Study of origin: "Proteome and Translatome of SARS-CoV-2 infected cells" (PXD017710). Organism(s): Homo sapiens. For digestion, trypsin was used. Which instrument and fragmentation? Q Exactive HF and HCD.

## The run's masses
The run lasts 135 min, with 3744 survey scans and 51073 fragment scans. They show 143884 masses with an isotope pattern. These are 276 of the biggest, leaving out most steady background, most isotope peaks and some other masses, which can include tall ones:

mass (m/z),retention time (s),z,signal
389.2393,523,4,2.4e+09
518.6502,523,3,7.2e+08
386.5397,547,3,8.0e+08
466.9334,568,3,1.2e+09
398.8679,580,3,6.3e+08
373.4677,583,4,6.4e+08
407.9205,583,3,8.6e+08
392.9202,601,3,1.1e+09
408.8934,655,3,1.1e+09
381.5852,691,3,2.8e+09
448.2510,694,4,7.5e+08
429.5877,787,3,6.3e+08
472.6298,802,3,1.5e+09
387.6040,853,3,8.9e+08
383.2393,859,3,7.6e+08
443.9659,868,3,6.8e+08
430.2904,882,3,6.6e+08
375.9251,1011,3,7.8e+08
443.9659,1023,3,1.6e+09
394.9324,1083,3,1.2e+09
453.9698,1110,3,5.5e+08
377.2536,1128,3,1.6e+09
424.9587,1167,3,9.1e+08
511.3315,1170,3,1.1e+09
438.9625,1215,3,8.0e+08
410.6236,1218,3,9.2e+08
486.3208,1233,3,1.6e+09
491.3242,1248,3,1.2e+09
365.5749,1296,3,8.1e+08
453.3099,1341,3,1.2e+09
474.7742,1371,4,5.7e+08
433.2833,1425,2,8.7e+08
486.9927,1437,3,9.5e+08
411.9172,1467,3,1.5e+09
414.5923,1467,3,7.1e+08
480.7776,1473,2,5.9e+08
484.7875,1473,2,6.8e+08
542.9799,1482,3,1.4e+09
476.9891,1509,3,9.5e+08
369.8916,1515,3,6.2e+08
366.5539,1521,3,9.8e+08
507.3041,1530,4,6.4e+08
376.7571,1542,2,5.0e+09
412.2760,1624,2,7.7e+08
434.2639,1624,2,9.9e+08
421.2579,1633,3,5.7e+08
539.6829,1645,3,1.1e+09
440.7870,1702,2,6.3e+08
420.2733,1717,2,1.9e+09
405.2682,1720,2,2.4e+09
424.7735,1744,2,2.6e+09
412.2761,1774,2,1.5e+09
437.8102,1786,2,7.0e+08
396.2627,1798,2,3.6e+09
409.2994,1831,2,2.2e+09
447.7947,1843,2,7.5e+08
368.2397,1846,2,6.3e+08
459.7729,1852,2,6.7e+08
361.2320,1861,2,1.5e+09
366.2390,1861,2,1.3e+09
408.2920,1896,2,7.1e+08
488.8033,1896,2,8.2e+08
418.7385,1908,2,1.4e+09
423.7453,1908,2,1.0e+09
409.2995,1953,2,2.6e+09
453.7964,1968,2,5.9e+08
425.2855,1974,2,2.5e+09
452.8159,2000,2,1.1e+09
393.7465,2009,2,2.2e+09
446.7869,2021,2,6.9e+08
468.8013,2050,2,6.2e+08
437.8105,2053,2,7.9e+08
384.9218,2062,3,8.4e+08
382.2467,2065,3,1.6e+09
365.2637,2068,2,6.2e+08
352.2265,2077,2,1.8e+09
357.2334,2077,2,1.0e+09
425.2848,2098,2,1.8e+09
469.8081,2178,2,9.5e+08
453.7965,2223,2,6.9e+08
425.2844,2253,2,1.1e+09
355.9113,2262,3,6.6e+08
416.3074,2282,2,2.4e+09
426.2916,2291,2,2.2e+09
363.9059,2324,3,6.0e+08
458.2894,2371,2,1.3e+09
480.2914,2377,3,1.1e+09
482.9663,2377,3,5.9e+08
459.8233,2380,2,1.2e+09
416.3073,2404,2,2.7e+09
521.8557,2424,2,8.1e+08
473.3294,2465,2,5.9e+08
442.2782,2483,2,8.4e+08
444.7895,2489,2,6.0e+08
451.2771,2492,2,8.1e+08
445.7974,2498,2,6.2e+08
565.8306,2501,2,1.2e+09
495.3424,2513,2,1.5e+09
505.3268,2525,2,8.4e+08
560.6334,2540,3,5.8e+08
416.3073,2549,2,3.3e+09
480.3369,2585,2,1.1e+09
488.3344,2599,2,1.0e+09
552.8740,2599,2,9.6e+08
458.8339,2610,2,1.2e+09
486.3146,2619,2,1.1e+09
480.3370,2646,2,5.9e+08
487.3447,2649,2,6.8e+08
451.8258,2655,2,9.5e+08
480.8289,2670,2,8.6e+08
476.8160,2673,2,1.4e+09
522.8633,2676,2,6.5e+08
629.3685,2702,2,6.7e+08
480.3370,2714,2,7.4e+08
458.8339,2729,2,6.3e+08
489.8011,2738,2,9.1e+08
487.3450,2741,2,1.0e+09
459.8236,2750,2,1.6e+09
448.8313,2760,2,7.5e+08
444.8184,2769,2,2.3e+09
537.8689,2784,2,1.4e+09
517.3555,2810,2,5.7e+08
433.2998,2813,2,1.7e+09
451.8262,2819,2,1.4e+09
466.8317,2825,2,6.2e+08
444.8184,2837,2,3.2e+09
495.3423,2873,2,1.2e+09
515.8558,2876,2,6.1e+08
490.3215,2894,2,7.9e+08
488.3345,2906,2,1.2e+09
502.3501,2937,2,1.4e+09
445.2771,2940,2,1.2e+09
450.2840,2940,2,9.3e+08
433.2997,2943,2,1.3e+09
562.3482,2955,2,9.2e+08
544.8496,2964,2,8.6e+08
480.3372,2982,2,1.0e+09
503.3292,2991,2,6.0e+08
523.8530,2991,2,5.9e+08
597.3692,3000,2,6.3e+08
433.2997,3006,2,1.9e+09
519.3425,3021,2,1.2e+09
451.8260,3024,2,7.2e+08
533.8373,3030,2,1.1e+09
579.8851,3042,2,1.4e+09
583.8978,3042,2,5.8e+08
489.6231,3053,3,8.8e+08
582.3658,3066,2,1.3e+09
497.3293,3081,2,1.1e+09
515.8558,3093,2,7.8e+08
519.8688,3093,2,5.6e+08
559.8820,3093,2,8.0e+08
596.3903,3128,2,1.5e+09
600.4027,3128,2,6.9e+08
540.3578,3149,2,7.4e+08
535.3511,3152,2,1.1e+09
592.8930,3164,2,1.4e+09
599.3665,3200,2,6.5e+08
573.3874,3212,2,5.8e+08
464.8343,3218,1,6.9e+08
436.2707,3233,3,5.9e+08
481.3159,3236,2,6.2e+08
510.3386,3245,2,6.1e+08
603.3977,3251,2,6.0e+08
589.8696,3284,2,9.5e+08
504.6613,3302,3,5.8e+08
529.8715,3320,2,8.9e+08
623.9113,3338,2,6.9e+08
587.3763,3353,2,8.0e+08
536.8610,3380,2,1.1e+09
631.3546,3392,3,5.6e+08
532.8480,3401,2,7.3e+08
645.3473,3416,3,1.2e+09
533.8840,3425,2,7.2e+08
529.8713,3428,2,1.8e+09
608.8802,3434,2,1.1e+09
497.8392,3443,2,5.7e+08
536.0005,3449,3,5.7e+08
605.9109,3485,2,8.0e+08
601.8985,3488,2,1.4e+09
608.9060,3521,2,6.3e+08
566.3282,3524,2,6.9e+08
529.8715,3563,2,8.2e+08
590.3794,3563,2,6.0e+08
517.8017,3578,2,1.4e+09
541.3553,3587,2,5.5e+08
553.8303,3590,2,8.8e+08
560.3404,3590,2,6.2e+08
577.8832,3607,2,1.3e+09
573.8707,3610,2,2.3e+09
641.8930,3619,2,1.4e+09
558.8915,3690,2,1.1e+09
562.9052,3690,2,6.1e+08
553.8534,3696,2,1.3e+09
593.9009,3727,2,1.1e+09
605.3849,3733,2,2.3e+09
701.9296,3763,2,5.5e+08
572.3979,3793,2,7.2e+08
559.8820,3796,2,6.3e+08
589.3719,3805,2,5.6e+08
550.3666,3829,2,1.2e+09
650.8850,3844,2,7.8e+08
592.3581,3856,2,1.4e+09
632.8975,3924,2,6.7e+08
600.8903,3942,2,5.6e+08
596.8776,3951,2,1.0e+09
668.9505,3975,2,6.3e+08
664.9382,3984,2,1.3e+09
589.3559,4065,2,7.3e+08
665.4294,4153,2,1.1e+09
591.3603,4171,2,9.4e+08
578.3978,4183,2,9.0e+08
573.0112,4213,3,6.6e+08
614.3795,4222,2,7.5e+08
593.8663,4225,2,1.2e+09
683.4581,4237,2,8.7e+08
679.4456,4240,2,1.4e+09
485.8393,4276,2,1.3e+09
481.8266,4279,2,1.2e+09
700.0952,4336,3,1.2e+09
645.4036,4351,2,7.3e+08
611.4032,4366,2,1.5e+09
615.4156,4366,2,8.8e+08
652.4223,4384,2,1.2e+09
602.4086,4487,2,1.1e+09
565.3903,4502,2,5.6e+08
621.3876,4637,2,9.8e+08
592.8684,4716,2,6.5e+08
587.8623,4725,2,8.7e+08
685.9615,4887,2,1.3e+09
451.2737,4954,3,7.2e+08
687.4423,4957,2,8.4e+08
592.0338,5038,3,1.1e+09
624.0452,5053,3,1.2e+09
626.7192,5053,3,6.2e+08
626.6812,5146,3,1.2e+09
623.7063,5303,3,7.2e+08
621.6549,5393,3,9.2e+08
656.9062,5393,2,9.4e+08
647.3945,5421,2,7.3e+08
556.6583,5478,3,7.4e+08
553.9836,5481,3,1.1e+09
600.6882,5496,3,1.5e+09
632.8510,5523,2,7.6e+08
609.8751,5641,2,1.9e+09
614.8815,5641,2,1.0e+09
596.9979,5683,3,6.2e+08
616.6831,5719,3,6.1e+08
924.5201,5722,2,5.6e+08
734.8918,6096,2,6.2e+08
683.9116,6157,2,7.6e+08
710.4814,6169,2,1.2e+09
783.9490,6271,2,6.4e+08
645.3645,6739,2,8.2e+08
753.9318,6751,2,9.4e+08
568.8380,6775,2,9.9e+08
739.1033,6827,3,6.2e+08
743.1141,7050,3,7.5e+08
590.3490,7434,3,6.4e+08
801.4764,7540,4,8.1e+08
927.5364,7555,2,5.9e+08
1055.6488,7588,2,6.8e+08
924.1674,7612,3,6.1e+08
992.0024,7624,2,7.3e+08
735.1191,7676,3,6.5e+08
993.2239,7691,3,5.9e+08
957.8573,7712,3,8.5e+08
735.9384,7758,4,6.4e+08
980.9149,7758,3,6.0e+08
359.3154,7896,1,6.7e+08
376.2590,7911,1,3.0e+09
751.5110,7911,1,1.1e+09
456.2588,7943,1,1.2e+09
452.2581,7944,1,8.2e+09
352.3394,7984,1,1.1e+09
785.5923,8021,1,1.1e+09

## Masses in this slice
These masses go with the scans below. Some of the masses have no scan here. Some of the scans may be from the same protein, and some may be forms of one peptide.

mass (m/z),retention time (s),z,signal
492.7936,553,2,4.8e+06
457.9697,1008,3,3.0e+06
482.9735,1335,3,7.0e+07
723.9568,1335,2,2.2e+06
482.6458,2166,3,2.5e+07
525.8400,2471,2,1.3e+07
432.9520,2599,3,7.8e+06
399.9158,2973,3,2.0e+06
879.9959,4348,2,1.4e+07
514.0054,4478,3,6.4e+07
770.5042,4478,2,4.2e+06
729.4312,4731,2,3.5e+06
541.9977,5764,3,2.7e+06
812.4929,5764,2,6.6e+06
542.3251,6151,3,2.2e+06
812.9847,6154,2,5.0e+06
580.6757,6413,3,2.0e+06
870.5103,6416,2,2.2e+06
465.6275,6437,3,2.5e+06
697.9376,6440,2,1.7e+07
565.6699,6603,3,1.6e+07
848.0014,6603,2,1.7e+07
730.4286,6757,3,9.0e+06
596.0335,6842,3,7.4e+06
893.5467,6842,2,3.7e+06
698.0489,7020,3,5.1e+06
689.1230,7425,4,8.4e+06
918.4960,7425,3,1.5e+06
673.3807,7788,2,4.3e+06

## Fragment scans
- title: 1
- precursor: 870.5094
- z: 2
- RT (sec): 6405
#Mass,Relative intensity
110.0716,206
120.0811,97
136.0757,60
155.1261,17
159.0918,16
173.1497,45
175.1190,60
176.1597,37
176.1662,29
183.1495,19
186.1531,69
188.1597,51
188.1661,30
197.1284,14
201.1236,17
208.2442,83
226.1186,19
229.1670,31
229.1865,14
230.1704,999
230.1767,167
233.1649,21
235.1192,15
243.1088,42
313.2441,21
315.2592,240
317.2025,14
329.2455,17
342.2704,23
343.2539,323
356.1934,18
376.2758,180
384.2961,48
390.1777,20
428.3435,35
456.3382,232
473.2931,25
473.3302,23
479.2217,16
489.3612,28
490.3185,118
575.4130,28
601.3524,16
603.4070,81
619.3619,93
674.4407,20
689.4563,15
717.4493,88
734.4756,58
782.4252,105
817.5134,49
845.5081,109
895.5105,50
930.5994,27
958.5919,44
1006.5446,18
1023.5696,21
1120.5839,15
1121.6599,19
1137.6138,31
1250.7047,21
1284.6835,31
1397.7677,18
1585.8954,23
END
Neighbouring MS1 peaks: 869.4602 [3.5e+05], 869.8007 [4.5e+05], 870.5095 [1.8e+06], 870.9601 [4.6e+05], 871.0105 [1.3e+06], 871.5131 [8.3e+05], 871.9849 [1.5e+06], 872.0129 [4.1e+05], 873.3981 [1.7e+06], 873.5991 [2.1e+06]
Ranked matches:
- (+229.16)-ILFNQLYENK(+229.16) (confident)
From: Dedicator of cytokinesis protein 1 (DOCK1, Q14185)
Peak identities:
- Imm-F, 120.0811
- Imm-Y, 136.0757
- intact tag, 230.1704
- internal NQ, 243.1088
- a1, 315.2592
- b1, 343.2539
- internal NQL, 356.1934
- y1, 376.2758
- internal FNQ, 390.1777
- a2, 428.3435
- b2, 456.3382
- y2-NH3, 473.2931
- y2, 490.3185
- a3, 575.4130
- y3-H2O, 601.3524
- b3, 603.4070
- y3, 619.3619
- a4, 689.4563
- b4, 717.4493
- y4, 782.4252
- a5, 817.5134
- b5, 845.5081
- y5, 895.5105
- a6, 930.5994
- b6, 958.5919
- y6-NH3, 1006.5446
- y6, 1023.5696
- y7-NH3, 1120.5839
- b7, 1121.6599
- y7, 1137.6138
- b8, 1250.7047
- y8, 1284.6835
- y9, 1397.7677

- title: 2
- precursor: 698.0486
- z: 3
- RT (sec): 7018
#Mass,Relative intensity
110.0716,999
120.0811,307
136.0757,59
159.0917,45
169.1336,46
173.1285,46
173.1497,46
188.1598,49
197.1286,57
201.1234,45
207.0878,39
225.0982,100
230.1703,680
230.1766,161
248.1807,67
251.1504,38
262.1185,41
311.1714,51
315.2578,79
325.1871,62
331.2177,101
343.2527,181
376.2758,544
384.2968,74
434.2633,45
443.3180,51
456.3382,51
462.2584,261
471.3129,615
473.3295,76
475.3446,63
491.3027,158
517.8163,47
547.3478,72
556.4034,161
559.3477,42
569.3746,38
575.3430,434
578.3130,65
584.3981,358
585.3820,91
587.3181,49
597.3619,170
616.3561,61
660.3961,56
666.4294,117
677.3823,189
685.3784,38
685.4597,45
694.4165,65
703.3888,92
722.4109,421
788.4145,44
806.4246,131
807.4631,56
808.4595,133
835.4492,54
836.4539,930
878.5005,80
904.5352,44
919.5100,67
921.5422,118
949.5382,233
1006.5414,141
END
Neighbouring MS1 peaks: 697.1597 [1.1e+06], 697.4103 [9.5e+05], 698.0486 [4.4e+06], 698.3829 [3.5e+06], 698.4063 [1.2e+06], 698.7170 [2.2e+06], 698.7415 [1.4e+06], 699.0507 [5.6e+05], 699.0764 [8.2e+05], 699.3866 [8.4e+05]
Ranked matches:
- (+229.16)-TMLFNIHSLEWDK(+229.16) (confident)
From: Glycerol kinase (GK, P32189) (or a close relative)
Peak identities:
- Imm-H, 110.0716
- Imm-F, 120.0811
- Imm-W, 159.0917
- internal SL-CO, 173.1285
- internal SL, 201.1234
- internal HS-H2O, 207.0878
- internal HS, 225.0982
- intact tag, 230.1703
- internal IH, 251.1504
- internal FN, 262.1185
- b1, 331.2177
- y1, 376.2758
- a2, 434.2633
- b2, 462.2584
- y2, 491.3027
- a3, 547.3478
- b3, 575.3430
- b8-H2O++, 578.3130
- b8++, 587.3181
- y3, 677.3823
- a4, 694.4165
- b4, 722.4109
- y4-H2O, 788.4145
- y4, 806.4246
- a5, 808.4595
- b5, 836.4539
- y5, 919.5100
- a6, 921.5422
- b6, 949.5382
- y6, 1006.5414

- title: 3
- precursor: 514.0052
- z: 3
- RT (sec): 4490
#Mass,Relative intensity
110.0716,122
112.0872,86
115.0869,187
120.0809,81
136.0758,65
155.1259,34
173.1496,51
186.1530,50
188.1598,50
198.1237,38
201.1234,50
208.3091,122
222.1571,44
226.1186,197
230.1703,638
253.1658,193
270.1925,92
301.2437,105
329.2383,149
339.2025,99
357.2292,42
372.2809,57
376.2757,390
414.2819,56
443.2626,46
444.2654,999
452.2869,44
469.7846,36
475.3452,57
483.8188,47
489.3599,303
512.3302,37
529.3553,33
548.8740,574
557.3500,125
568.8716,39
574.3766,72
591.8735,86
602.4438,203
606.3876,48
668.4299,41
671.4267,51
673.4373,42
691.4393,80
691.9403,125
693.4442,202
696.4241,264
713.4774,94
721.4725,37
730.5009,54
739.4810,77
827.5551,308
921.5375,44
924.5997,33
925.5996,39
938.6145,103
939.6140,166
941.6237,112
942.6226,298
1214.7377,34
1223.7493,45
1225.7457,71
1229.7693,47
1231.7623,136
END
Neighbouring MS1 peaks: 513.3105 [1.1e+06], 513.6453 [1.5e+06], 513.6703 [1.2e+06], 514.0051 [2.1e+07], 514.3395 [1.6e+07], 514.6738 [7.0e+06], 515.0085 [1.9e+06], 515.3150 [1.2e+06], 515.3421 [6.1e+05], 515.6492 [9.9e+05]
Ranked matches:
- (+229.16)-VDIRPQLLK(+229.16) (confident)
From: Heterochromatin protein 1-binding protein 3 (HP1BP3, Q5SSJ5)
Peak identities:
- Imm-R-NH3, 112.0872
- internal PQ-CO, 198.1237
- internal PQ, 226.1186
- intact tag, 230.1703
- internal IR, 270.1925
- a1, 301.2437
- b1, 329.2383
- internal PQL, 339.2025
- b4++, 357.2292
- y1, 376.2757
- y5++, 414.2819
- b2, 444.2654
- internal PQLL, 452.2869
- b6++, 469.7846
- y6-NH3++, 483.8188
- y2, 489.3599
- a3, 529.3553
- y7++, 548.8740
- b3, 557.3500
- y3, 602.4438
- y8++, 606.3876
- b4-NH3, 696.4241
- y4-NH3, 713.4774
- y4, 730.5009
- y5, 827.5551
- b6-NH3, 921.5375

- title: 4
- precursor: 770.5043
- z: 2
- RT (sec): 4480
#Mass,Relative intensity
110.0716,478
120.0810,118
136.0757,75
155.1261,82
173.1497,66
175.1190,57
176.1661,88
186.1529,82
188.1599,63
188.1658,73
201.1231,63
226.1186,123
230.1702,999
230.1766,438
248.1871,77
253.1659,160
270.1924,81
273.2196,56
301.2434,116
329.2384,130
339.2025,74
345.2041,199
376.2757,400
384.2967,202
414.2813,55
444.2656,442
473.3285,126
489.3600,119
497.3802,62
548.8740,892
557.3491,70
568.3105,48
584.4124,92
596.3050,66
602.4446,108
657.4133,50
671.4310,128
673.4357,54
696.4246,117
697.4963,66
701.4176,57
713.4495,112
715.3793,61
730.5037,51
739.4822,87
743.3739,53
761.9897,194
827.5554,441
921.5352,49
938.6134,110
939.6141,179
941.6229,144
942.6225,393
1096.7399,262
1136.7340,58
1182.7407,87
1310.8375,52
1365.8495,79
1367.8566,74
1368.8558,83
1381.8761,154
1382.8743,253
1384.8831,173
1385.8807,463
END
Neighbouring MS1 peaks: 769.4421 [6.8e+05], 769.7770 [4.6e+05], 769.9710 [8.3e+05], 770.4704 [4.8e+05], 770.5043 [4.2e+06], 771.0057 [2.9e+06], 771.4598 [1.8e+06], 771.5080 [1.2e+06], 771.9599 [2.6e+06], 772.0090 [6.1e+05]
The same neutral mass as scan 3, in a different charge state and at about the same time. Shared peaks include that scan's b3, y1, y2, y3, y4, y5, y5++ and y7++.
Ranked matches:
- (+229.16)-VDIRPQLLK(+229.16) (confident)
From: Heterochromatin protein 1-binding protein 3 (HP1BP3, Q5SSJ5)
Peak identities:
- intact tag, 230.1702
- a1, 301.2434
- b1, 329.2384
- internal PQL, 339.2025
- y1, 376.2757
- y5++, 414.2813
- b2, 444.2656
- y2, 489.3600
- y7++, 548.8740
- b3, 557.3491
- y3, 602.4446
- b4-NH3, 696.4246
- b4, 713.4495
- y4, 730.5037
- precursor-NH3++, 761.9897
- y5, 827.5554
- b6-NH3, 921.5352
- y7, 1096.7399

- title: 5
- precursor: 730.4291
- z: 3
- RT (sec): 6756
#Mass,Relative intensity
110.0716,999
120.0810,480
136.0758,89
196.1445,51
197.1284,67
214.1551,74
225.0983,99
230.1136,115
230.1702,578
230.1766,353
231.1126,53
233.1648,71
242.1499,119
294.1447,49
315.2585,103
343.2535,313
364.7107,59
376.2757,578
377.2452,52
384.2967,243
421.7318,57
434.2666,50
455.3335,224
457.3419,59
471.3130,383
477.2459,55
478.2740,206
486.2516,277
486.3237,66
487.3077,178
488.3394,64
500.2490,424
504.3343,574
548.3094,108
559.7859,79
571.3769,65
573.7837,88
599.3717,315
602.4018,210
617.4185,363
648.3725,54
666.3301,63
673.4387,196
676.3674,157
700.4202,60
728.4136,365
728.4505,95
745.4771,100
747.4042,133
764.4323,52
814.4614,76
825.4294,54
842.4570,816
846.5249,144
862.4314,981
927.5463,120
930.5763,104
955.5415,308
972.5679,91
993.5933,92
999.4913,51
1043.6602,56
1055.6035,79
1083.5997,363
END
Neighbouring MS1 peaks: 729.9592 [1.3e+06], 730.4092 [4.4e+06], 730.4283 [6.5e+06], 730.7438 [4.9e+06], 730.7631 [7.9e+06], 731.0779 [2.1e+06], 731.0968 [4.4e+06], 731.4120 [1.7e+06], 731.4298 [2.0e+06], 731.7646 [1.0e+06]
Ranked matches:
- (+229.16)-LQQENLQIFTQLQK(+229.16) (confident)
From: Serine/threonine-protein kinase Nek9 (NEK9, Q8TD19)
Peak identities:
- Imm-F, 120.0810
- internal LQ-CO, 214.1551
- internal TQ, 230.1136
- intact tag, 230.1702
- internal LQ, 242.1499
- a1, 315.2585
- b1, 343.2535
- y1, 376.2757
- b2, 471.3130
- y2-H2O, 486.3237
- y2-NH3, 487.3077
- y2, 504.3343
- a3, 571.3769
- b3, 599.3717
- y3, 617.4185
- a4, 700.4202
- b4, 728.4136
- y4-NH3, 728.4505
- y4, 745.4771
- a5, 814.4614
- b5-NH3, 825.4294
- b5, 842.4570
- y5, 846.5249
- a6, 927.5463
- b6, 955.5415
- y6, 993.5933
- a7, 1055.6035
- b7, 1083.5997

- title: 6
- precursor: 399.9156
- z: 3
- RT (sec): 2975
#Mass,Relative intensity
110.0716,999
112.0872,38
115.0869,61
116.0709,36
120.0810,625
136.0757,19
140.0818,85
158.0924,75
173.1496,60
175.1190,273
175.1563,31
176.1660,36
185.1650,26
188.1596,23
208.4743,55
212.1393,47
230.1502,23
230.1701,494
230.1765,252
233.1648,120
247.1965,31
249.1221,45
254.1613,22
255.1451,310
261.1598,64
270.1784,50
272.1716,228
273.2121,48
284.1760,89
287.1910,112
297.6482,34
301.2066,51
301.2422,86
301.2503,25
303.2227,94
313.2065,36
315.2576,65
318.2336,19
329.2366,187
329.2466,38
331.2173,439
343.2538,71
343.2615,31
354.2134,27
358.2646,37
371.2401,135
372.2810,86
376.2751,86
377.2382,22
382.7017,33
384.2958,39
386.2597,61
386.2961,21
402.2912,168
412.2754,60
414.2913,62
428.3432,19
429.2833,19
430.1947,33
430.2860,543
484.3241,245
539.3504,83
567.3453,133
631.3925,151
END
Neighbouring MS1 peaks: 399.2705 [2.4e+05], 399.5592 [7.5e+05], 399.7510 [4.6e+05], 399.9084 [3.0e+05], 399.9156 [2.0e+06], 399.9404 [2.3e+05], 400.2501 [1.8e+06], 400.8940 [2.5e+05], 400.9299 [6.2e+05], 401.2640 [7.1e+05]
Ranked matches:
- (+229.16)-TVHFIVPR (confident)
From: Phosphatidylinositol-3,5-bisphosphate 3-phosphatase MTMR6 (MTMR6, Q9Y217)
Peak identities:
- Imm-H, 110.0716
- Imm-R-NH3, 112.0872
- Imm-F, 120.0810
- y1-NH3, 158.0924
- y1, 175.1190
- intact tag, 230.1701
- internal FI-CO, 233.1648
- y2-H2O, 254.1613
- y2-NH3, 255.1451
- internal FI, 261.1598
- y2, 272.1716
- b3++, 284.1760
- a1, 303.2227
- b1, 331.2173
- y3-NH3, 354.2134
- y3, 371.2401
- a2, 402.2912
- b2-H2O, 412.2754
- b2, 430.2860
- y4, 484.3241
- a3, 539.3504
- b3, 567.3453
- y5, 631.3925

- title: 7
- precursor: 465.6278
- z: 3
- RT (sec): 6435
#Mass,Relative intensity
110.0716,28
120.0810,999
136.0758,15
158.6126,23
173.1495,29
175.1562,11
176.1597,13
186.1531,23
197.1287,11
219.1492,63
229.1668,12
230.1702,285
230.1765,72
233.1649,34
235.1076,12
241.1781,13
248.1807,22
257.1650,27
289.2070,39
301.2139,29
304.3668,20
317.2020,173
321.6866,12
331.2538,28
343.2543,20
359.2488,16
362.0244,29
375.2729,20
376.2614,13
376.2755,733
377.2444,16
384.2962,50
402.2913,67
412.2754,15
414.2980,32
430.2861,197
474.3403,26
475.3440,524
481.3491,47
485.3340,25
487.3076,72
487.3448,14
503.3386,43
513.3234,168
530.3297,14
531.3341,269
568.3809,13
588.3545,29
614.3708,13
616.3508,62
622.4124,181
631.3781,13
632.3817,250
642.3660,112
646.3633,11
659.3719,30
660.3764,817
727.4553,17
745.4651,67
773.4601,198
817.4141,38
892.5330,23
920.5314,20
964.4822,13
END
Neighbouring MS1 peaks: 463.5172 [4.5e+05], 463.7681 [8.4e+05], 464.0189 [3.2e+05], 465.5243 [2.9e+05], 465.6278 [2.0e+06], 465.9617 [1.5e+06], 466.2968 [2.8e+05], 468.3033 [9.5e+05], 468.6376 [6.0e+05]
Ranked matches:
- (+229.16)-SLTELFVK(+229.16) (confident)
From: CCA tRNA nucleotidyltransferase 1, mitochondrial (TRNT1, Q96Q11)
Peak identities:
- Imm-F, 120.0810
- intact tag, 230.1702
- a1, 289.2070
- b1, 317.2020
- y1-NH3, 359.2488
- y1, 376.2755
- a2, 402.2913
- b2-H2O, 412.2754
- b2, 430.2861
- y2, 475.3440
- a3, 503.3386
- b3-H2O, 513.3234
- b3, 531.3341
- y3, 622.4124
- a4, 632.3817
- b4-H2O, 642.3660
- b4, 660.3764
- a5, 745.4651
- b5, 773.4601
- a6, 892.5330
- b6, 920.5314

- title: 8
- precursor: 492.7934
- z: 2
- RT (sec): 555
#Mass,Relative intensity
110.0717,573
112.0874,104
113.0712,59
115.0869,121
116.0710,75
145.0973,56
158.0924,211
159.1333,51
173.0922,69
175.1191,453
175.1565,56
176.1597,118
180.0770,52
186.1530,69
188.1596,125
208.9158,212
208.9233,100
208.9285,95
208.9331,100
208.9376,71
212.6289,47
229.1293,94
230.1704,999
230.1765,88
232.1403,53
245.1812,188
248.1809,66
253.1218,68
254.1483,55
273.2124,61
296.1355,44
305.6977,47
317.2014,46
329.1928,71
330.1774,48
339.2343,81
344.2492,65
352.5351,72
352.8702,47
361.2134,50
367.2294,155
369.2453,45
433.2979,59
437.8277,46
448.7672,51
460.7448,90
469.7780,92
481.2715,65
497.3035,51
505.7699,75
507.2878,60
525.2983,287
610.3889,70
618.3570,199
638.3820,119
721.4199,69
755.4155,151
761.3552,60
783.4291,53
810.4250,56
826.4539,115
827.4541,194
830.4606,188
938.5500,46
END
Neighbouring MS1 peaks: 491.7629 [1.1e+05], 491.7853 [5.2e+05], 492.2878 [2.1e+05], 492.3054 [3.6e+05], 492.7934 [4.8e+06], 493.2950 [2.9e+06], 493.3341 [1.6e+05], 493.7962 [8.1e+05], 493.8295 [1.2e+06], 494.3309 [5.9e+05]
Ranked matches:
- (+229.16)-HGTITAR (probable)
From: CCA tRNA nucleotidyltransferase 1, mitochondrial (TRNT1, Q96Q11)
Peak identities:
- Imm-H, 110.0717
- Imm-R-NH3, 112.0874
- y1-NH3, 158.0924
- y1, 175.1191
- y2-NH3, 229.1293
- intact tag, 230.1704
- y3-H2O, 329.1928
- y3-NH3, 330.1774
- a1, 339.2343
- b5-H2O++, 361.2134
- b1, 367.2294
- a3, 497.3035
- b3-H2O, 507.2878
- b3, 525.2983
- a4, 610.3889
- y6, 618.3570
- b4, 638.3820
- b5-H2O, 721.4199

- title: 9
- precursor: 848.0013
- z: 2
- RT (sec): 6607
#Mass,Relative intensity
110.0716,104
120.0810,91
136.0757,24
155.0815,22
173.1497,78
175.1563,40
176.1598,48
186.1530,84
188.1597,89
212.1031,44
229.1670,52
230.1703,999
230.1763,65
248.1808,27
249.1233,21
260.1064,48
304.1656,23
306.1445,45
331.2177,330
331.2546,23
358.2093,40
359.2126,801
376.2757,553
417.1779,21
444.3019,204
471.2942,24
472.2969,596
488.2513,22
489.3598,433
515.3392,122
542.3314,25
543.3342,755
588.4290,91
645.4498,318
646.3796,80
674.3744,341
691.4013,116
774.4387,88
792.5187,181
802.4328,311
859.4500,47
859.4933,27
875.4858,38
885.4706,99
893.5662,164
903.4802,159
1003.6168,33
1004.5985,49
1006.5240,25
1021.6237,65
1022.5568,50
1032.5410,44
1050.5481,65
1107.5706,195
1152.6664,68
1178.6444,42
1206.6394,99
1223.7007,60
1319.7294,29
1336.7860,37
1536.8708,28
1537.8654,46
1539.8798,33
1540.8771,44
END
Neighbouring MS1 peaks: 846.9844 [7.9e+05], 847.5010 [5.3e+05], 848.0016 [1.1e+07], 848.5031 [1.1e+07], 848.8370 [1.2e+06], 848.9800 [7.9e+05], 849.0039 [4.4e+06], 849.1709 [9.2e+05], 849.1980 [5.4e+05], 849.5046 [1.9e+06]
Ranked matches:
- (+229.16)-ELAMQTFGVLK(+229.16) (confident)
From: ATP-dependent RNA helicase DDX18 (DDX18, Q9NVP1)
Peak identities:
- Imm-F, 120.0810
- intact tag, 230.1703
- internal TF, 249.1233
- internal MQ, 260.1064
- internal FGV, 304.1656
- internal TFG, 306.1445
- a1, 331.2177
- b1, 359.2126
- y1, 376.2757
- a2, 444.3019
- b2, 472.2969
- y2, 489.3598
- a3, 515.3392
- b3, 543.3342
- y3, 588.4290
- y4, 645.4498
- a4, 646.3796
- b4, 674.3744
- a5, 774.4387
- y5, 792.5187
- b5, 802.4328
- a6, 875.4858
- b6-H2O, 885.4706
- y6, 893.5662
- b6, 903.4802
- y7-H2O, 1003.6168
- y7-NH3, 1004.5985
- y7, 1021.6237
- a7, 1022.5568
- b7-H2O, 1032.5410
- b7, 1050.5481
- b8, 1107.5706
- y8, 1152.6664
- a9, 1178.6444
- b9, 1206.6394
- y9, 1223.7007
- b10, 1319.7294
- y10, 1336.7860

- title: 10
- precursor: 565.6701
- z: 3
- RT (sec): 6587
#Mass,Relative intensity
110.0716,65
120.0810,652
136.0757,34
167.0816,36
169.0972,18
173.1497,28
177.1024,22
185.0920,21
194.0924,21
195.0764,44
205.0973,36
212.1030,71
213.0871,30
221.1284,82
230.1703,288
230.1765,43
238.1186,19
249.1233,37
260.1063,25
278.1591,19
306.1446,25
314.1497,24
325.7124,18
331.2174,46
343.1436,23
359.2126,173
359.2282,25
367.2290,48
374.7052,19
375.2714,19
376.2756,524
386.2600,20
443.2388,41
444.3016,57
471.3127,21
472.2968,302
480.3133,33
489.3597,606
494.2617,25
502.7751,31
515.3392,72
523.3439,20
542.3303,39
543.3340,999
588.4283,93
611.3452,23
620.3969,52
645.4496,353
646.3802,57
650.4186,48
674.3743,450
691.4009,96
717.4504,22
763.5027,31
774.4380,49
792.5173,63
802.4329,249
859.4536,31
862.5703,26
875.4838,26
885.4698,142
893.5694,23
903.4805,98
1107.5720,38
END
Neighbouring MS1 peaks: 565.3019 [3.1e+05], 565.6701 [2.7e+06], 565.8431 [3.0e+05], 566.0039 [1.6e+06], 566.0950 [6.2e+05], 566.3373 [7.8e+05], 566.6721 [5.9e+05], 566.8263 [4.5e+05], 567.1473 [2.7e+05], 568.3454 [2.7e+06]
Same neutral mass as scan 9, at another charge and at about the same time. Recurring here: scan 9's b6, b8, y1, y2, y3, y4, y5 and y6.
Ranked matches:
- (+229.16)-ELAMQTFGVLK(+229.16) (confident)
From: ATP-dependent RNA helicase DDX18 (DDX18, Q9NVP1)
Peak identities:
- Imm-F, 120.0810
- internal FG-CO, 177.1024
- internal FG, 205.0973
- internal TF-CO, 221.1284
- intact tag, 230.1703
- internal TF, 249.1233
- internal MQ, 260.1063
- internal TFG, 306.1446
- a1, 331.2174
- b1, 359.2126
- y1, 376.2756
- a2, 444.3016
- b2, 472.2968
- y2, 489.3597
- a3, 515.3392
- b3, 543.3340
- y3, 588.4283
- y4, 645.4496
- a4, 646.3802
- b4, 674.3743
- a5, 774.4380
- y5, 792.5173
- b5, 802.4329
- a6, 875.4838
- b6-H2O, 885.4698
- y6, 893.5694
- b6, 903.4805
- b8, 1107.5720

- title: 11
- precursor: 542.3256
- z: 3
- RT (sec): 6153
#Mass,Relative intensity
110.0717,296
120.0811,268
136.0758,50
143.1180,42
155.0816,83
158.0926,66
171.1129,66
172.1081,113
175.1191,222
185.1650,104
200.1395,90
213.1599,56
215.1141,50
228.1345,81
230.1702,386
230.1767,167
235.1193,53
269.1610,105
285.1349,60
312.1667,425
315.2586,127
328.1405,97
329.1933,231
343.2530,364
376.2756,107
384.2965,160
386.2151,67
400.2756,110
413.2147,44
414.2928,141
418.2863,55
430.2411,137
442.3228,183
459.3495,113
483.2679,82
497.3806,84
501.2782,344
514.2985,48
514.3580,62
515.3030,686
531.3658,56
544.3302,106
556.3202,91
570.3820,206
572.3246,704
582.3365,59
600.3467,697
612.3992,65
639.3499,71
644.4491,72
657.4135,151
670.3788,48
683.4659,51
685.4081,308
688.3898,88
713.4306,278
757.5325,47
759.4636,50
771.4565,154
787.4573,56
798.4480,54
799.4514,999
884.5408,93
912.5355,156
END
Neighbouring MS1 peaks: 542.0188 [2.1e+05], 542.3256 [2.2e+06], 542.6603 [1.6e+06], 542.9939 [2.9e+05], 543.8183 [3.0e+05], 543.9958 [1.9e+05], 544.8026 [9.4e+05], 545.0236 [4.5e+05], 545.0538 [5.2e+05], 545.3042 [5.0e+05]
Ranked matches:
- (+229.16)-LGN(+0.98)GINIIVATPGR (confident)
From: ATP-dependent RNA helicase DDX18 (DDX18, Q9NVP1)
Peak identities:
- internal GI-CO, 143.1180
- internal PG, 155.0816
- y1-NH3, 158.0926
- internal GI, 171.1129
- y1, 175.1191
- internal IV-CO, 185.1650
- internal IN-CO, 200.1395
- internal IV, 213.1599
- y2-NH3, 215.1141
- internal IN, 228.1345
- intact tag, 230.1702
- y3-NH3, 312.1667
- a1, 315.2586
- y3, 329.1933
- b1, 343.2530
- b2, 400.2756
- y4-NH3, 413.2147
- y4, 430.2411
- y5-H2O, 483.2679
- y5, 501.2782
- b3, 515.3030
- a4, 544.3302
- b4, 572.3246
- y6-H2O, 582.3365
- y6, 600.3467
- a5, 657.4135
- b5, 685.4081
- y7, 713.4306
- a6, 771.4565
- b6, 799.4514
- a7, 884.5408
- b7, 912.5355

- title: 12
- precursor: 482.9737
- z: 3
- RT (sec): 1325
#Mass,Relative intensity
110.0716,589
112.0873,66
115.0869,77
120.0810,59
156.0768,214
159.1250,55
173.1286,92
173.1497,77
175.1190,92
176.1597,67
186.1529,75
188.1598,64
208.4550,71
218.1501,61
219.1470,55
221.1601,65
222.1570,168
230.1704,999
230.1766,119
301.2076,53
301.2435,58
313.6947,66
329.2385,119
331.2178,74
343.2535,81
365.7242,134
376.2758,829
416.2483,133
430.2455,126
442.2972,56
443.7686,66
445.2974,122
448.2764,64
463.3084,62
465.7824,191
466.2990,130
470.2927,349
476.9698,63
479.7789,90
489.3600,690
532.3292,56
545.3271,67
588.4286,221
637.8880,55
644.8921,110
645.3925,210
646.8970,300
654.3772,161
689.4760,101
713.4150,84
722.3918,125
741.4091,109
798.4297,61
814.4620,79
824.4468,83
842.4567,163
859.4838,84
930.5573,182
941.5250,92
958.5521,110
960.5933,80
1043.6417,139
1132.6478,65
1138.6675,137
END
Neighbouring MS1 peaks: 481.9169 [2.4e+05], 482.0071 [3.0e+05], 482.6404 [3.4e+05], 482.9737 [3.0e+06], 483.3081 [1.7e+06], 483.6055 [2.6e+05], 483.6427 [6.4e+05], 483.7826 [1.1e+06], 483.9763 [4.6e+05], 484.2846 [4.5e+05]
Ranked matches:
- (+229.16)-TRPSSTVIK(+229.16) (confident)
From: Heterochromatin protein 1-binding protein 3 (HP1BP3, Q5SSJ5)
Peak identities:
- Imm-R-NH3, 112.0873
- intact tag, 230.1704
- b1, 331.2178
- y1, 376.2758
- b6++, 430.2455
- b2-NH3, 470.2927
- precursor-H2O+++, 476.9698
- b7++, 479.7789
- y2, 489.3600
- y3, 588.4286
- b4-NH3, 654.3772
- y4, 689.4760
- b5-NH3, 741.4091
- b6-NH3, 842.4567
- b6, 859.4838
- a7, 930.5573
- b7-NH3, 941.5250
- b7, 958.5521
- y7, 960.5933

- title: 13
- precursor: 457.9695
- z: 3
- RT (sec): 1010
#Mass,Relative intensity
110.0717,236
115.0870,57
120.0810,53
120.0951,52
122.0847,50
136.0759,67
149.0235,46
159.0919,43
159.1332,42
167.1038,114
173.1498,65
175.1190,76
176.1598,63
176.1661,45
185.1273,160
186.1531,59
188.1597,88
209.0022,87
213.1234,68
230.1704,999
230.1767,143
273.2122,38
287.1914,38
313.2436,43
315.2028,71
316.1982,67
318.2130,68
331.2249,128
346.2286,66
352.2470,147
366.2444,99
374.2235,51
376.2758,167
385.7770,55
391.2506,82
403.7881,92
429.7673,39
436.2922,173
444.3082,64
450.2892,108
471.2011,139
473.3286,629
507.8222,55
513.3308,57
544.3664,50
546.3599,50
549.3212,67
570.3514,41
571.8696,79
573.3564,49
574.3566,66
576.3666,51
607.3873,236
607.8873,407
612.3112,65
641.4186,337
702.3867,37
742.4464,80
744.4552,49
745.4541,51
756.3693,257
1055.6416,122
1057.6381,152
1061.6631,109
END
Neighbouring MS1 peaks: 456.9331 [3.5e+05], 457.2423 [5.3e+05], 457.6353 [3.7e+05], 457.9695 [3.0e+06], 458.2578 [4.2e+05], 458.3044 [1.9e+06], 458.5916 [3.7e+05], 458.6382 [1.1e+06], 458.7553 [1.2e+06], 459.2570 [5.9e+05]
Ranked matches:
- (+229.16)-GSK(+229.16)PAPK(+229.16) (confident)
From: Heterochromatin protein 1-binding protein 3 (HP1BP3, Q5SSJ5) (or a close relative)
Peak identities:
- intact tag, 230.1704
- b1, 287.1914
- a2, 346.2286
- b3++, 366.2444
- b2, 374.2235
- y1, 376.2758
- b5++, 450.2892
- y2, 473.3286
- y3, 544.3664
- y4, 641.4186

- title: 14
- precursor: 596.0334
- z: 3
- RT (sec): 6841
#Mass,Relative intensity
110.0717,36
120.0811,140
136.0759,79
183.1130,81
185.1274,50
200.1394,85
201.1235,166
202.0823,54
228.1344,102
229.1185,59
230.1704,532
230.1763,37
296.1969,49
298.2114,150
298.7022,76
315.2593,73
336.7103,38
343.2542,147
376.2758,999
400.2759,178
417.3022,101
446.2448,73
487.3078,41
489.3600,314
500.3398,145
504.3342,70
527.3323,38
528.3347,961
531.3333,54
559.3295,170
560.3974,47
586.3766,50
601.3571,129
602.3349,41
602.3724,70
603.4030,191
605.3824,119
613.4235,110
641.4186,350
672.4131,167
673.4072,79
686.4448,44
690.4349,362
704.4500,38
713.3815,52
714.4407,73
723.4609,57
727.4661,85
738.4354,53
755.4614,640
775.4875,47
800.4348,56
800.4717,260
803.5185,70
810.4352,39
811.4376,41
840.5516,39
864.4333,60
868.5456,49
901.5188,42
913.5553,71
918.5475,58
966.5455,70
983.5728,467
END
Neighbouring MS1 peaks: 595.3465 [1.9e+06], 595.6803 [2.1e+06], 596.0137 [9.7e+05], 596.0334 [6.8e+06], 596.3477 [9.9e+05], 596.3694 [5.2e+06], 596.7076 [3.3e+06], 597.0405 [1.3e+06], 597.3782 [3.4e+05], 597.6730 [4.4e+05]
Ranked matches:
- (+229.16)-LGQLNIDISNIK(+229.16) (confident)
From: Glycerol kinase (GK, P32189)
Peak identities:
- internal IS-H2O, 183.1130
- internal LN-CO, 200.1394
- internal IS, 201.1235
- internal SN, 202.0823
- internal LN, 228.1344
- internal ID, 229.1185
- intact tag, 230.1704
- a1, 315.2593
- b1, 343.2542
- y1, 376.2758
- b2, 400.2759
- y2, 489.3600
- a3, 500.3398
- b3, 528.3347
- y3-NH3, 586.3766
- y3, 603.4030
- a4, 613.4235
- b4, 641.4186
- y4-NH3, 673.4072
- y4, 690.4349
- a5, 727.4661
- b5-NH3, 738.4354
- b5, 755.4614
- y5, 803.5185
- a6, 840.5516
- b6, 868.5456
- y6-NH3, 901.5188
- y6, 918.5475
- b7-NH3, 966.5455
- b7, 983.5728
Probable second peptide in the scan: (+229.16)-SELIQLVAVTQK(+229.16) (3+), giving b2 446.2448, y2 504.3342, b3 559.3295, y3 605.3824, b4 672.4131, y4 704.4500, y5 775.4875, b5 800.4717, b6 913.5553

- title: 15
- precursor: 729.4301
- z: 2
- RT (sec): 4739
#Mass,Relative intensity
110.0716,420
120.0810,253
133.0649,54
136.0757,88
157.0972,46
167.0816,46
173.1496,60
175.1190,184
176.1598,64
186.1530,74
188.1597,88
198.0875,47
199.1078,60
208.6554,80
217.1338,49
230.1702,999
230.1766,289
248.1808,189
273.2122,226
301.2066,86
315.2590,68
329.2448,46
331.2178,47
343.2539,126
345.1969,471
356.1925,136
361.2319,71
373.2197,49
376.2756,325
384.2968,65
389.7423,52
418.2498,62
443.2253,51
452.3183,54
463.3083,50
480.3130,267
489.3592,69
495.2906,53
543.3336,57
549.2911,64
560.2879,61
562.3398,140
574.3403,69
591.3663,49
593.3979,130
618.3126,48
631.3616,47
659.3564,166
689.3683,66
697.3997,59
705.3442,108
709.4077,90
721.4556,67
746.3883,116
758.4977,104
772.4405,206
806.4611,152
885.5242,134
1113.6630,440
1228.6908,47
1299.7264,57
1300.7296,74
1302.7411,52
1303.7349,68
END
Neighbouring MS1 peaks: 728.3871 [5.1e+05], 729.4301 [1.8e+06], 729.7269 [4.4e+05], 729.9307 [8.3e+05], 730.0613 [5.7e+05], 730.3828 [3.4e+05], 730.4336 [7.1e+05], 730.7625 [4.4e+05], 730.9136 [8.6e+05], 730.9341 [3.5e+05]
Ranked matches:
- (+229.16)-N(+0.98)GTGVLILSPTR (confident)
From: ATP-dependent RNA helicase DDX18 (DDX18, Q9NVP1)
Peak identities:
- y1, 175.1190
- intact tag, 230.1702
- b1, 345.1969
- y3-NH3, 356.1925
- y3, 373.2197
- y4-NH3, 443.2253
- b4, 560.2879
- a5, 631.3616
- b5, 659.3564
- b6, 772.4405
- b7, 885.5242
- y11, 1113.6630

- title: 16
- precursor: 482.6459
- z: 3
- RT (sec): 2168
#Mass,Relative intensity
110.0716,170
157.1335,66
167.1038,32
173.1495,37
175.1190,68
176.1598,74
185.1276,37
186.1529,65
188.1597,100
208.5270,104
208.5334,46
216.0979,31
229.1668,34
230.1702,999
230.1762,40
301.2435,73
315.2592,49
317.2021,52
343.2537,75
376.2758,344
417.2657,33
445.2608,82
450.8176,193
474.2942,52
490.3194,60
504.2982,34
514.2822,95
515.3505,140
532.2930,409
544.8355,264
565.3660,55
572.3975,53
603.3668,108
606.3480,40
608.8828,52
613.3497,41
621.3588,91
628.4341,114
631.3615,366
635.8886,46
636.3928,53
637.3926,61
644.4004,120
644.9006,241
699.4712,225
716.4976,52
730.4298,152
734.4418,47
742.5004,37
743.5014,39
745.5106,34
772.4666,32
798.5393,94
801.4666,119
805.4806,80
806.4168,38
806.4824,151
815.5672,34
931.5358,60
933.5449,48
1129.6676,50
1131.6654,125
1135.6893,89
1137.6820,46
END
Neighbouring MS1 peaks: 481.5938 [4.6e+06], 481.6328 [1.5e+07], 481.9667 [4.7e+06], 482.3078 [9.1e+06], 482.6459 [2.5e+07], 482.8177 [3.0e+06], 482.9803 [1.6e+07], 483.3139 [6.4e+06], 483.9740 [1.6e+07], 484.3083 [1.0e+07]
Ranked matches:
- (+229.16)-SGASVVAIRK(+229.16) (confident)
From: Heterochromatin protein 1-binding protein 3 (HP1BP3, Q5SSJ5)
Peak identities:
- internal GAS, 216.0979
- intact tag, 230.1702
- b1, 317.2021
- y1, 376.2758
- a3, 417.2657
- b3, 445.2608
- a4, 504.2982
- b4-H2O, 514.2822
- y2-NH3, 515.3505
- b4, 532.2930
- y9++, 565.3660
- a5, 603.3668
- b5-H2O, 613.3497
- y3-NH3, 628.4341
- b5, 631.3615
- y4-NH3, 699.4712
- y4, 716.4976
- b6, 730.4298
- y5-NH3, 798.5393
- b7, 801.4666
- y5, 815.5672

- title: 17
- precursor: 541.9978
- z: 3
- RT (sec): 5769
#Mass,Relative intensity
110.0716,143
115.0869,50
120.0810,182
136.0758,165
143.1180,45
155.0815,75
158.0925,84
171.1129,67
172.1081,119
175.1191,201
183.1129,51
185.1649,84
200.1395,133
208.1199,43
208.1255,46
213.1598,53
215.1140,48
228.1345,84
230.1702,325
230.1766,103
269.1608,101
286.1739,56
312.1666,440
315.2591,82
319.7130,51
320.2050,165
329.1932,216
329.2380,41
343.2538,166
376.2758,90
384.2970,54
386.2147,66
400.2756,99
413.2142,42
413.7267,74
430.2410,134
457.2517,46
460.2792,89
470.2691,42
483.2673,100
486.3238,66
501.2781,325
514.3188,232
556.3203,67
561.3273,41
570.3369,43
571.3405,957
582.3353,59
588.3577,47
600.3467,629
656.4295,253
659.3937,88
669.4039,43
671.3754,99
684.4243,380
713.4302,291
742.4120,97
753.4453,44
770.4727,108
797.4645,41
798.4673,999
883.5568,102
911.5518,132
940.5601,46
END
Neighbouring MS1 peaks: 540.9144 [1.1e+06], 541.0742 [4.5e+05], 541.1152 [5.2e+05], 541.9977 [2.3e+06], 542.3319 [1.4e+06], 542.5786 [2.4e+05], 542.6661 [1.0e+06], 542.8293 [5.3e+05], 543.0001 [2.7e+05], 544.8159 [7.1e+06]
Relative to scan 11, this peptide measures about 0.98 Da lighter. Shared peaks include scan 11's b1, b2, y1, y3, y4, y5, y6 and y7. Shifted by that mass: scan 11's b3 to 514.3188, b4 to 571.3405, b5 to 684.4243, b6 to 798.4673, b7 to 911.5518.
Ranked matches:
- (+229.16)-LGNGINIIVATPGR (confident)
From: ATP-dependent RNA helicase DDX18 (DDX18, Q9NVP1)
Peak identities:
- internal GI-CO, 143.1180
- internal PG, 155.0815
- y1-NH3, 158.0925
- internal GI, 171.1129
- y1, 175.1191
- internal IV-CO, 185.1649
- internal IN-CO, 200.1395
- internal IV, 213.1598
- y2-NH3, 215.1140
- internal IN, 228.1345
- intact tag, 230.1702
- y3-NH3, 312.1666
- a1, 315.2591
- y3, 329.1932
- b1, 343.2538
- b2, 400.2756
- y4-NH3, 413.2142
- y4, 430.2410
- y5-H2O, 483.2673
- a3, 486.3238
- y5, 501.2781
- b3, 514.3188
- b4, 571.3405
- y6-H2O, 582.3353
- y6, 600.3467
- a5, 656.4295
- b5, 684.4243
- y7, 713.4302
- a6, 770.4727
- b6, 798.4673
- a7, 883.5568
- b7, 911.5518
- y9, 940.5601

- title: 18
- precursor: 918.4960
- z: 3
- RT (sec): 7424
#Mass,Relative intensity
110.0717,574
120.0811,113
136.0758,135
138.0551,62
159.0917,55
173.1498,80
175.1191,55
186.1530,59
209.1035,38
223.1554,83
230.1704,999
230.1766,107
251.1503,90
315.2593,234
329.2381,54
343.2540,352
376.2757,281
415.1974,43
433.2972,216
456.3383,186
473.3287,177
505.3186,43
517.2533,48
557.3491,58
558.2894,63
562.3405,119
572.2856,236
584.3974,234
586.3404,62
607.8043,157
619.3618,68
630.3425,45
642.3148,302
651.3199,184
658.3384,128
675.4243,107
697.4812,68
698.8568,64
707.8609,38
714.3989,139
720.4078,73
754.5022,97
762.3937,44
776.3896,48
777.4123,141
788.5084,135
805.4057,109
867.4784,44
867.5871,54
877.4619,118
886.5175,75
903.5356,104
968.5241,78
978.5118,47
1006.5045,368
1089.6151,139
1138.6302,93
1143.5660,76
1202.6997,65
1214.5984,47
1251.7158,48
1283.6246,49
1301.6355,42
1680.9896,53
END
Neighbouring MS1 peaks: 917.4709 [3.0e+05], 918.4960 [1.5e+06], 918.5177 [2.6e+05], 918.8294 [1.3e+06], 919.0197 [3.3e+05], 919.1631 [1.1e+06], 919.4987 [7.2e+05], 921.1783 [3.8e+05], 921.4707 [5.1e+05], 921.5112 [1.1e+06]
Ranked matches:
- (+229.16)-LNEQYEHASIHLWDLLEGK(+229.16) (confident)
From: Caprin-1 (CAPRIN1, Q14444)
Peak identities:
- Imm-H, 110.0717
- Imm-Y, 136.0758
- Imm-W, 159.0917
- internal HA, 209.1035
- internal IH-CO, 223.1554
- intact tag, 230.1704
- internal IH, 251.1503
- a1, 315.2593
- b1, 343.2540
- y1, 376.2757
- internal LWD, 415.1974
- y2, 433.2972
- y3, 562.3405
- b7++, 572.2856
- b3, 586.3404
- b8++, 607.8043
- b9-H2O++, 642.3148
- b9++, 651.3199
- y4, 675.4243
- b10-H2O++, 698.8568
- b10++, 707.8609
- b4, 714.3989
- b11++, 776.3896
- y5, 788.5084
- b5, 877.4619
- y6, 903.5356
- a6, 978.5118
- b6, 1006.5045
- y7, 1089.6151
- b7, 1143.5660
- y8, 1202.6997
- b8, 1214.5984
- b9-H2O, 1283.6246
- b9, 1301.6355

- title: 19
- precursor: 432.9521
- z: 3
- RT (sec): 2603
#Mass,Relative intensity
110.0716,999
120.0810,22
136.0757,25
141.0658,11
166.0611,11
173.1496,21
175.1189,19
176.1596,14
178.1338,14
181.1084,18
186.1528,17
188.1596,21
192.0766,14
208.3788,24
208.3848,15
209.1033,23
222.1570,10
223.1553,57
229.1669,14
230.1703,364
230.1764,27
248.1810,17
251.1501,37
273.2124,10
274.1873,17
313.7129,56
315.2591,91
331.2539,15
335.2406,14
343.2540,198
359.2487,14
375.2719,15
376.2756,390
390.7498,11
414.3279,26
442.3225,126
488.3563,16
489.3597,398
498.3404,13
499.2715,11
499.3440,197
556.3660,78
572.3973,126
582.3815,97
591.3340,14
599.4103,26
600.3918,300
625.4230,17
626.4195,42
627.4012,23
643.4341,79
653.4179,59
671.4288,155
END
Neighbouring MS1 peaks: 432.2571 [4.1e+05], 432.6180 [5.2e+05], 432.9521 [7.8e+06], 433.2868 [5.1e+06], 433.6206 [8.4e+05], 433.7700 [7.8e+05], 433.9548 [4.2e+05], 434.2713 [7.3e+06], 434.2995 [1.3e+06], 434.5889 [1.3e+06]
Ranked matches:
- (+229.16)-LVGTAHLK(+229.16) (confident)
From: Coiled-coil and C2 domain-containing protein 1B (CC2D1B, Q5T0F9)
Peak identities:
- Imm-H, 110.0716
- internal AH-CO, 181.1084
- internal AH, 209.1033
- internal HL-CO, 223.1553
- intact tag, 230.1703
- internal HL, 251.1501
- y3++, 313.7129
- a1, 315.2591
- b1, 343.2540
- y1-NH3, 359.2487
- y1, 376.2756
- y5-H2O++, 390.7498
- a2, 414.3279
- b2, 442.3225
- y2, 489.3597
- b3, 499.3440
- a4, 572.3973
- b4-H2O, 582.3815
- b4, 600.3918
- y3, 626.4195
- a5, 643.4341
- b5-H2O, 653.4179
- b5, 671.4288

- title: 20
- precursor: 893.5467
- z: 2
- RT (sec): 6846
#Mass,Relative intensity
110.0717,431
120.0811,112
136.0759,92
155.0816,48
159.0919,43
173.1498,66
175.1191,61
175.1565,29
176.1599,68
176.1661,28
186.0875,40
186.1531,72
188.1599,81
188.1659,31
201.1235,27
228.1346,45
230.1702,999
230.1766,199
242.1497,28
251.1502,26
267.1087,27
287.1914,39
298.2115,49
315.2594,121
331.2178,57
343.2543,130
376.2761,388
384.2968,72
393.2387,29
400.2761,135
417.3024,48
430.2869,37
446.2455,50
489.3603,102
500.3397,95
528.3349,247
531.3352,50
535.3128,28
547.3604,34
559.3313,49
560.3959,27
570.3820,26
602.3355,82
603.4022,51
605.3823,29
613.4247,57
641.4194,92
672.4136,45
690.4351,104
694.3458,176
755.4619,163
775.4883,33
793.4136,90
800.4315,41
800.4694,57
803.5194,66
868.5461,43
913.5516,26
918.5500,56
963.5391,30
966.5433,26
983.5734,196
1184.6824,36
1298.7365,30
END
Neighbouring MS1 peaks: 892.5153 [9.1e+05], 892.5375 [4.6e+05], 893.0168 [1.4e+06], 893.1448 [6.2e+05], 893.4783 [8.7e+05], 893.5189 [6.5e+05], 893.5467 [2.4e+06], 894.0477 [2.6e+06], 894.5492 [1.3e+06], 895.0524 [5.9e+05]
The same neutral mass as scan 14, in a different charge state and at about the same time. Recurring here: scan 14's b6, b7, y1, y2, y3, y4, y5 and y6.
Ranked matches:
- (+229.16)-LGQLNIDISNIK(+229.16) (confident)
From: Glycerol kinase (GK, P32189)
Peak identities:
- intact tag, 230.1702
- a1, 315.2594
- b1, 343.2543
- y1, 376.2761
- b2, 400.2761
- y2, 489.3603
- a3, 500.3397
- b3, 528.3349
- y3, 603.4022
- a4, 613.4247
- b4, 641.4194
- y4, 690.4351
- b5, 755.4619
- y5, 803.5194
- b6, 868.5461
- y6, 918.5500
- b7-NH3, 966.5433
- b7, 983.5734
Probable second peptide in the scan: (+229.16)-SELIQLVAVTQK(+229.16) (2+), giving b2 446.2455, b3 559.3313, y3 605.3823, b4 672.4136, y5 775.4883, b5 800.4694, b6 913.5516

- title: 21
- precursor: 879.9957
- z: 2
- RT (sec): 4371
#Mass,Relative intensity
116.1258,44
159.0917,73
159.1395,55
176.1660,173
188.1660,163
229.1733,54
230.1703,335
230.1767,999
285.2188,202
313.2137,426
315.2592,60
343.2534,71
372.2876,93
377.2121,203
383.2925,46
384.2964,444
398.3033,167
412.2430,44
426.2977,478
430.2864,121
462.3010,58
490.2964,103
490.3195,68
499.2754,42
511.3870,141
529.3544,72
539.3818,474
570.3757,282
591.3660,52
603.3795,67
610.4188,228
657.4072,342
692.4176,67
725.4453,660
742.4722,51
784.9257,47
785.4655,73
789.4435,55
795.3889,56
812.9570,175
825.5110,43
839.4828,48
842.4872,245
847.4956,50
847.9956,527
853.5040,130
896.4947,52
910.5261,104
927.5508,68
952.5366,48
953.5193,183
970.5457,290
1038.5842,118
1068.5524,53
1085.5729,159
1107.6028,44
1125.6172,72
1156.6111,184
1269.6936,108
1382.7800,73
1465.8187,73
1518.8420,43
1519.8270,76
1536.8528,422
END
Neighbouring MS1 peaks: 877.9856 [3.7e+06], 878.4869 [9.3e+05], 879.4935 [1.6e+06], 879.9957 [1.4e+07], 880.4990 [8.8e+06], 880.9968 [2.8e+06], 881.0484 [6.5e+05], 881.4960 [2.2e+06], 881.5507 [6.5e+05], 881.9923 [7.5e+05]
Ranked matches:
- (+229.16)-M(+15.99)LISSEYSRAK(+229.16) (possible)
From: Cilia- and flagella-associated protein 54 (CFAP54, Q96N23), if the peptide is right
Peak identities:
- intact tag, 230.1703
- b1, 377.2121
- y2-NH3, 430.2864
- a2, 462.3010
- b2, 490.2964
- b3, 603.3795
- precursor-CH4SO++, 847.9956
- y5, 853.5040
- y8, 1156.6111
- y9, 1269.6936
- y10, 1382.7800

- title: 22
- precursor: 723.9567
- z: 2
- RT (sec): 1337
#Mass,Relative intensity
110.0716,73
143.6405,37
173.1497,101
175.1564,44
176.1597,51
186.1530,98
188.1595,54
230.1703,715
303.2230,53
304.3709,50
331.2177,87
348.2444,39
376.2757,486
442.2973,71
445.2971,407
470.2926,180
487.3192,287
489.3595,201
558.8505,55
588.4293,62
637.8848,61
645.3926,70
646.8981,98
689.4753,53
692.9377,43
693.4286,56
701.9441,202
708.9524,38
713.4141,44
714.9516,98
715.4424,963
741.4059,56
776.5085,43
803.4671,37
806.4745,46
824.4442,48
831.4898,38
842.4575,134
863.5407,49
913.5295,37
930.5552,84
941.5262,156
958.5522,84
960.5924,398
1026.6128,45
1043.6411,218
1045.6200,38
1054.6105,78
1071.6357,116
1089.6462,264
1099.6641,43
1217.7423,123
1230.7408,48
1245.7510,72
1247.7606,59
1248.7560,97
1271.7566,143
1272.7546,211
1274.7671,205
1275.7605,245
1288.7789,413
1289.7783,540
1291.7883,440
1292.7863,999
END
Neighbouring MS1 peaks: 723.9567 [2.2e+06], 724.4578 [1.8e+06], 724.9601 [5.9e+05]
Same neutral mass as scan 12, at another charge and at about the same time. The peaks in common include scan 12's b1, b7, y1, y2, y3, y4 and y7.
Ranked matches:
- (+229.16)-TRPSSTVIK(+229.16) (confident)
From: Heterochromatin protein 1-binding protein 3 (HP1BP3, Q5SSJ5)
Peak identities:
- intact tag, 230.1703
- a1, 303.2230
- b1, 331.2177
- y1, 376.2757
- b2-NH3, 470.2926
- b2, 487.3192
- y2, 489.3595
- y8++, 558.8505
- y3, 588.4293
- y4, 689.4753
- precursor-H2O++, 714.9516
- precursor-NH3++, 715.4424
- b5-NH3, 741.4059
- y5, 776.5085
- b6-NH3, 842.4575
- y6, 863.5407
- a7, 930.5552
- b7-NH3, 941.5262
- b7, 958.5522
- y7, 960.5924
- a8, 1043.6411
- b8-NH3, 1054.6105
- b8, 1071.6357
- y8-NH3, 1099.6641

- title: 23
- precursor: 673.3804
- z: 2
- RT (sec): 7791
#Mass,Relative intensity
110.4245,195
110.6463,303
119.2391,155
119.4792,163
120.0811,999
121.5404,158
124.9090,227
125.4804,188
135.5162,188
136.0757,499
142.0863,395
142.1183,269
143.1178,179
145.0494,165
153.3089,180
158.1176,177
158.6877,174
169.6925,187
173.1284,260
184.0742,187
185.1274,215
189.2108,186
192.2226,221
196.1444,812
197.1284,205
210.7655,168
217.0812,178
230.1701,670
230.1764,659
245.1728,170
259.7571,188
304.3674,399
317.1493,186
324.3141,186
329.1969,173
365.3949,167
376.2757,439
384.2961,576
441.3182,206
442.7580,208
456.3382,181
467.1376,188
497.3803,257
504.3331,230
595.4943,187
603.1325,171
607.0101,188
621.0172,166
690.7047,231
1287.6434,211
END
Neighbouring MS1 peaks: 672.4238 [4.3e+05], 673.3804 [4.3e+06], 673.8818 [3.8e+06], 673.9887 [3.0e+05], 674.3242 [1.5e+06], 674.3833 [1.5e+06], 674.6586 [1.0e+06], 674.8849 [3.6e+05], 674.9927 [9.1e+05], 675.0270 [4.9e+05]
Ranked matches: none found

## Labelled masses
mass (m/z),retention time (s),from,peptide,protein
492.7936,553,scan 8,(+229.16)-HGTITAR,TRNT1
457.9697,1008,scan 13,(+229.16)-GSK(+229.16)PAPK(+229.16),HP1BP3 (or a close relative)
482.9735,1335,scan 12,(+229.16)-TRPSSTVIK(+229.16),HP1BP3
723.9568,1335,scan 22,(+229.16)-TRPSSTVIK(+229.16),HP1BP3
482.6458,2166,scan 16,(+229.16)-SGASVVAIRK(+229.16),HP1BP3
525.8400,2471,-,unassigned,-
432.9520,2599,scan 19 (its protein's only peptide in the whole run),(+229.16)-LVGTAHLK(+229.16),CC2D1B (rests on one peptide)
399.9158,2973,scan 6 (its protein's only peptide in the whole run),(+229.16)-TVHFIVPR,MTMR6 (rests on one peptide)
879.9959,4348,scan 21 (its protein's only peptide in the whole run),(+229.16)-M(+15.99)LISSEYSRAK(+229.16) (only a guess),"CFAP54, if the peptide is right (rests on one peptide)"
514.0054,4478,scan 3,(+229.16)-VDIRPQLLK(+229.16),HP1BP3
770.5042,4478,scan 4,(+229.16)-VDIRPQLLK(+229.16),HP1BP3
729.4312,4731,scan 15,(+229.16)-N(+0.98)GTGVLILSPTR,DDX18
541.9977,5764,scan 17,(+229.16)-LGNGINIIVATPGR,DDX18
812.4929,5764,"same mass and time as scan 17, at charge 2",(+229.16)-LGNGINIIVATPGR,DDX18
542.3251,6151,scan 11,(+229.16)-LGN(+0.98)GINIIVATPGR,DDX18
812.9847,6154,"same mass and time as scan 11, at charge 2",(+229.16)-LGN(+0.98)GINIIVATPGR,DDX18
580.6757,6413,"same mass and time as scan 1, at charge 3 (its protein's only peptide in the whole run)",(+229.16)-ILFNQLYENK(+229.16),DOCK1 (rests on one peptide)
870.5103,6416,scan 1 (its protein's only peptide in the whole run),(+229.16)-ILFNQLYENK(+229.16),DOCK1 (rests on one peptide)
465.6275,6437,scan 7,(+229.16)-SLTELFVK(+229.16),TRNT1
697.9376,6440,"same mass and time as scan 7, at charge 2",(+229.16)-SLTELFVK(+229.16),TRNT1
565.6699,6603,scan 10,(+229.16)-ELAMQTFGVLK(+229.16),DDX18
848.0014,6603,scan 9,(+229.16)-ELAMQTFGVLK(+229.16),DDX18
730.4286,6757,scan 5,(+229.16)-LQQENLQIFTQLQK(+229.16),NEK9
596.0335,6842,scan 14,(+229.16)-LGQLNIDISNIK(+229.16),GK
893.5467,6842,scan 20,(+229.16)-LGQLNIDISNIK(+229.16),GK
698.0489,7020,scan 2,(+229.16)-TMLFNIHSLEWDK(+229.16),GK (or a close relative)
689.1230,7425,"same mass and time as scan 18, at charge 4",(+229.16)-LNEQYEHASIHLWDLLEGK(+229.16),CAPRIN1
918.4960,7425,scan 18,(+229.16)-LNEQYEHASIHLWDLLEGK(+229.16),CAPRIN1
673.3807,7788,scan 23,unassigned,-

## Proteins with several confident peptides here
- Scans 2, 14 and 20: 2 peptides of Glycerol kinase (GK, P32189). These scans cover residues 75-86 and 205-217 of its 559 residues. 1 of the peptides could also come from a close relative.
- Scans 3, 4, 12, 13, 16 and 22: 4 peptides of Heterochromatin protein 1-binding protein 3 (HP1BP3, Q5SSJ5). These scans cover residues 176-185, 294-302, 476-482 and 509-517 of its 553 residues. 1 of the peptides could also come from a close relative.
- Scans 7 and 8: 2 peptides of CCA tRNA nucleotidyltransferase 1, mitochondrial (TRNT1, Q96Q11). These scans cover residues 47-54 and 108-114 of its 434 residues.
- Scans 9, 10, 11, 15 and 17: 3 peptides of ATP-dependent RNA helicase DDX18 (DDX18, Q9NVP1). These scans cover residues 250-272 and 298-311 of its 670 residues.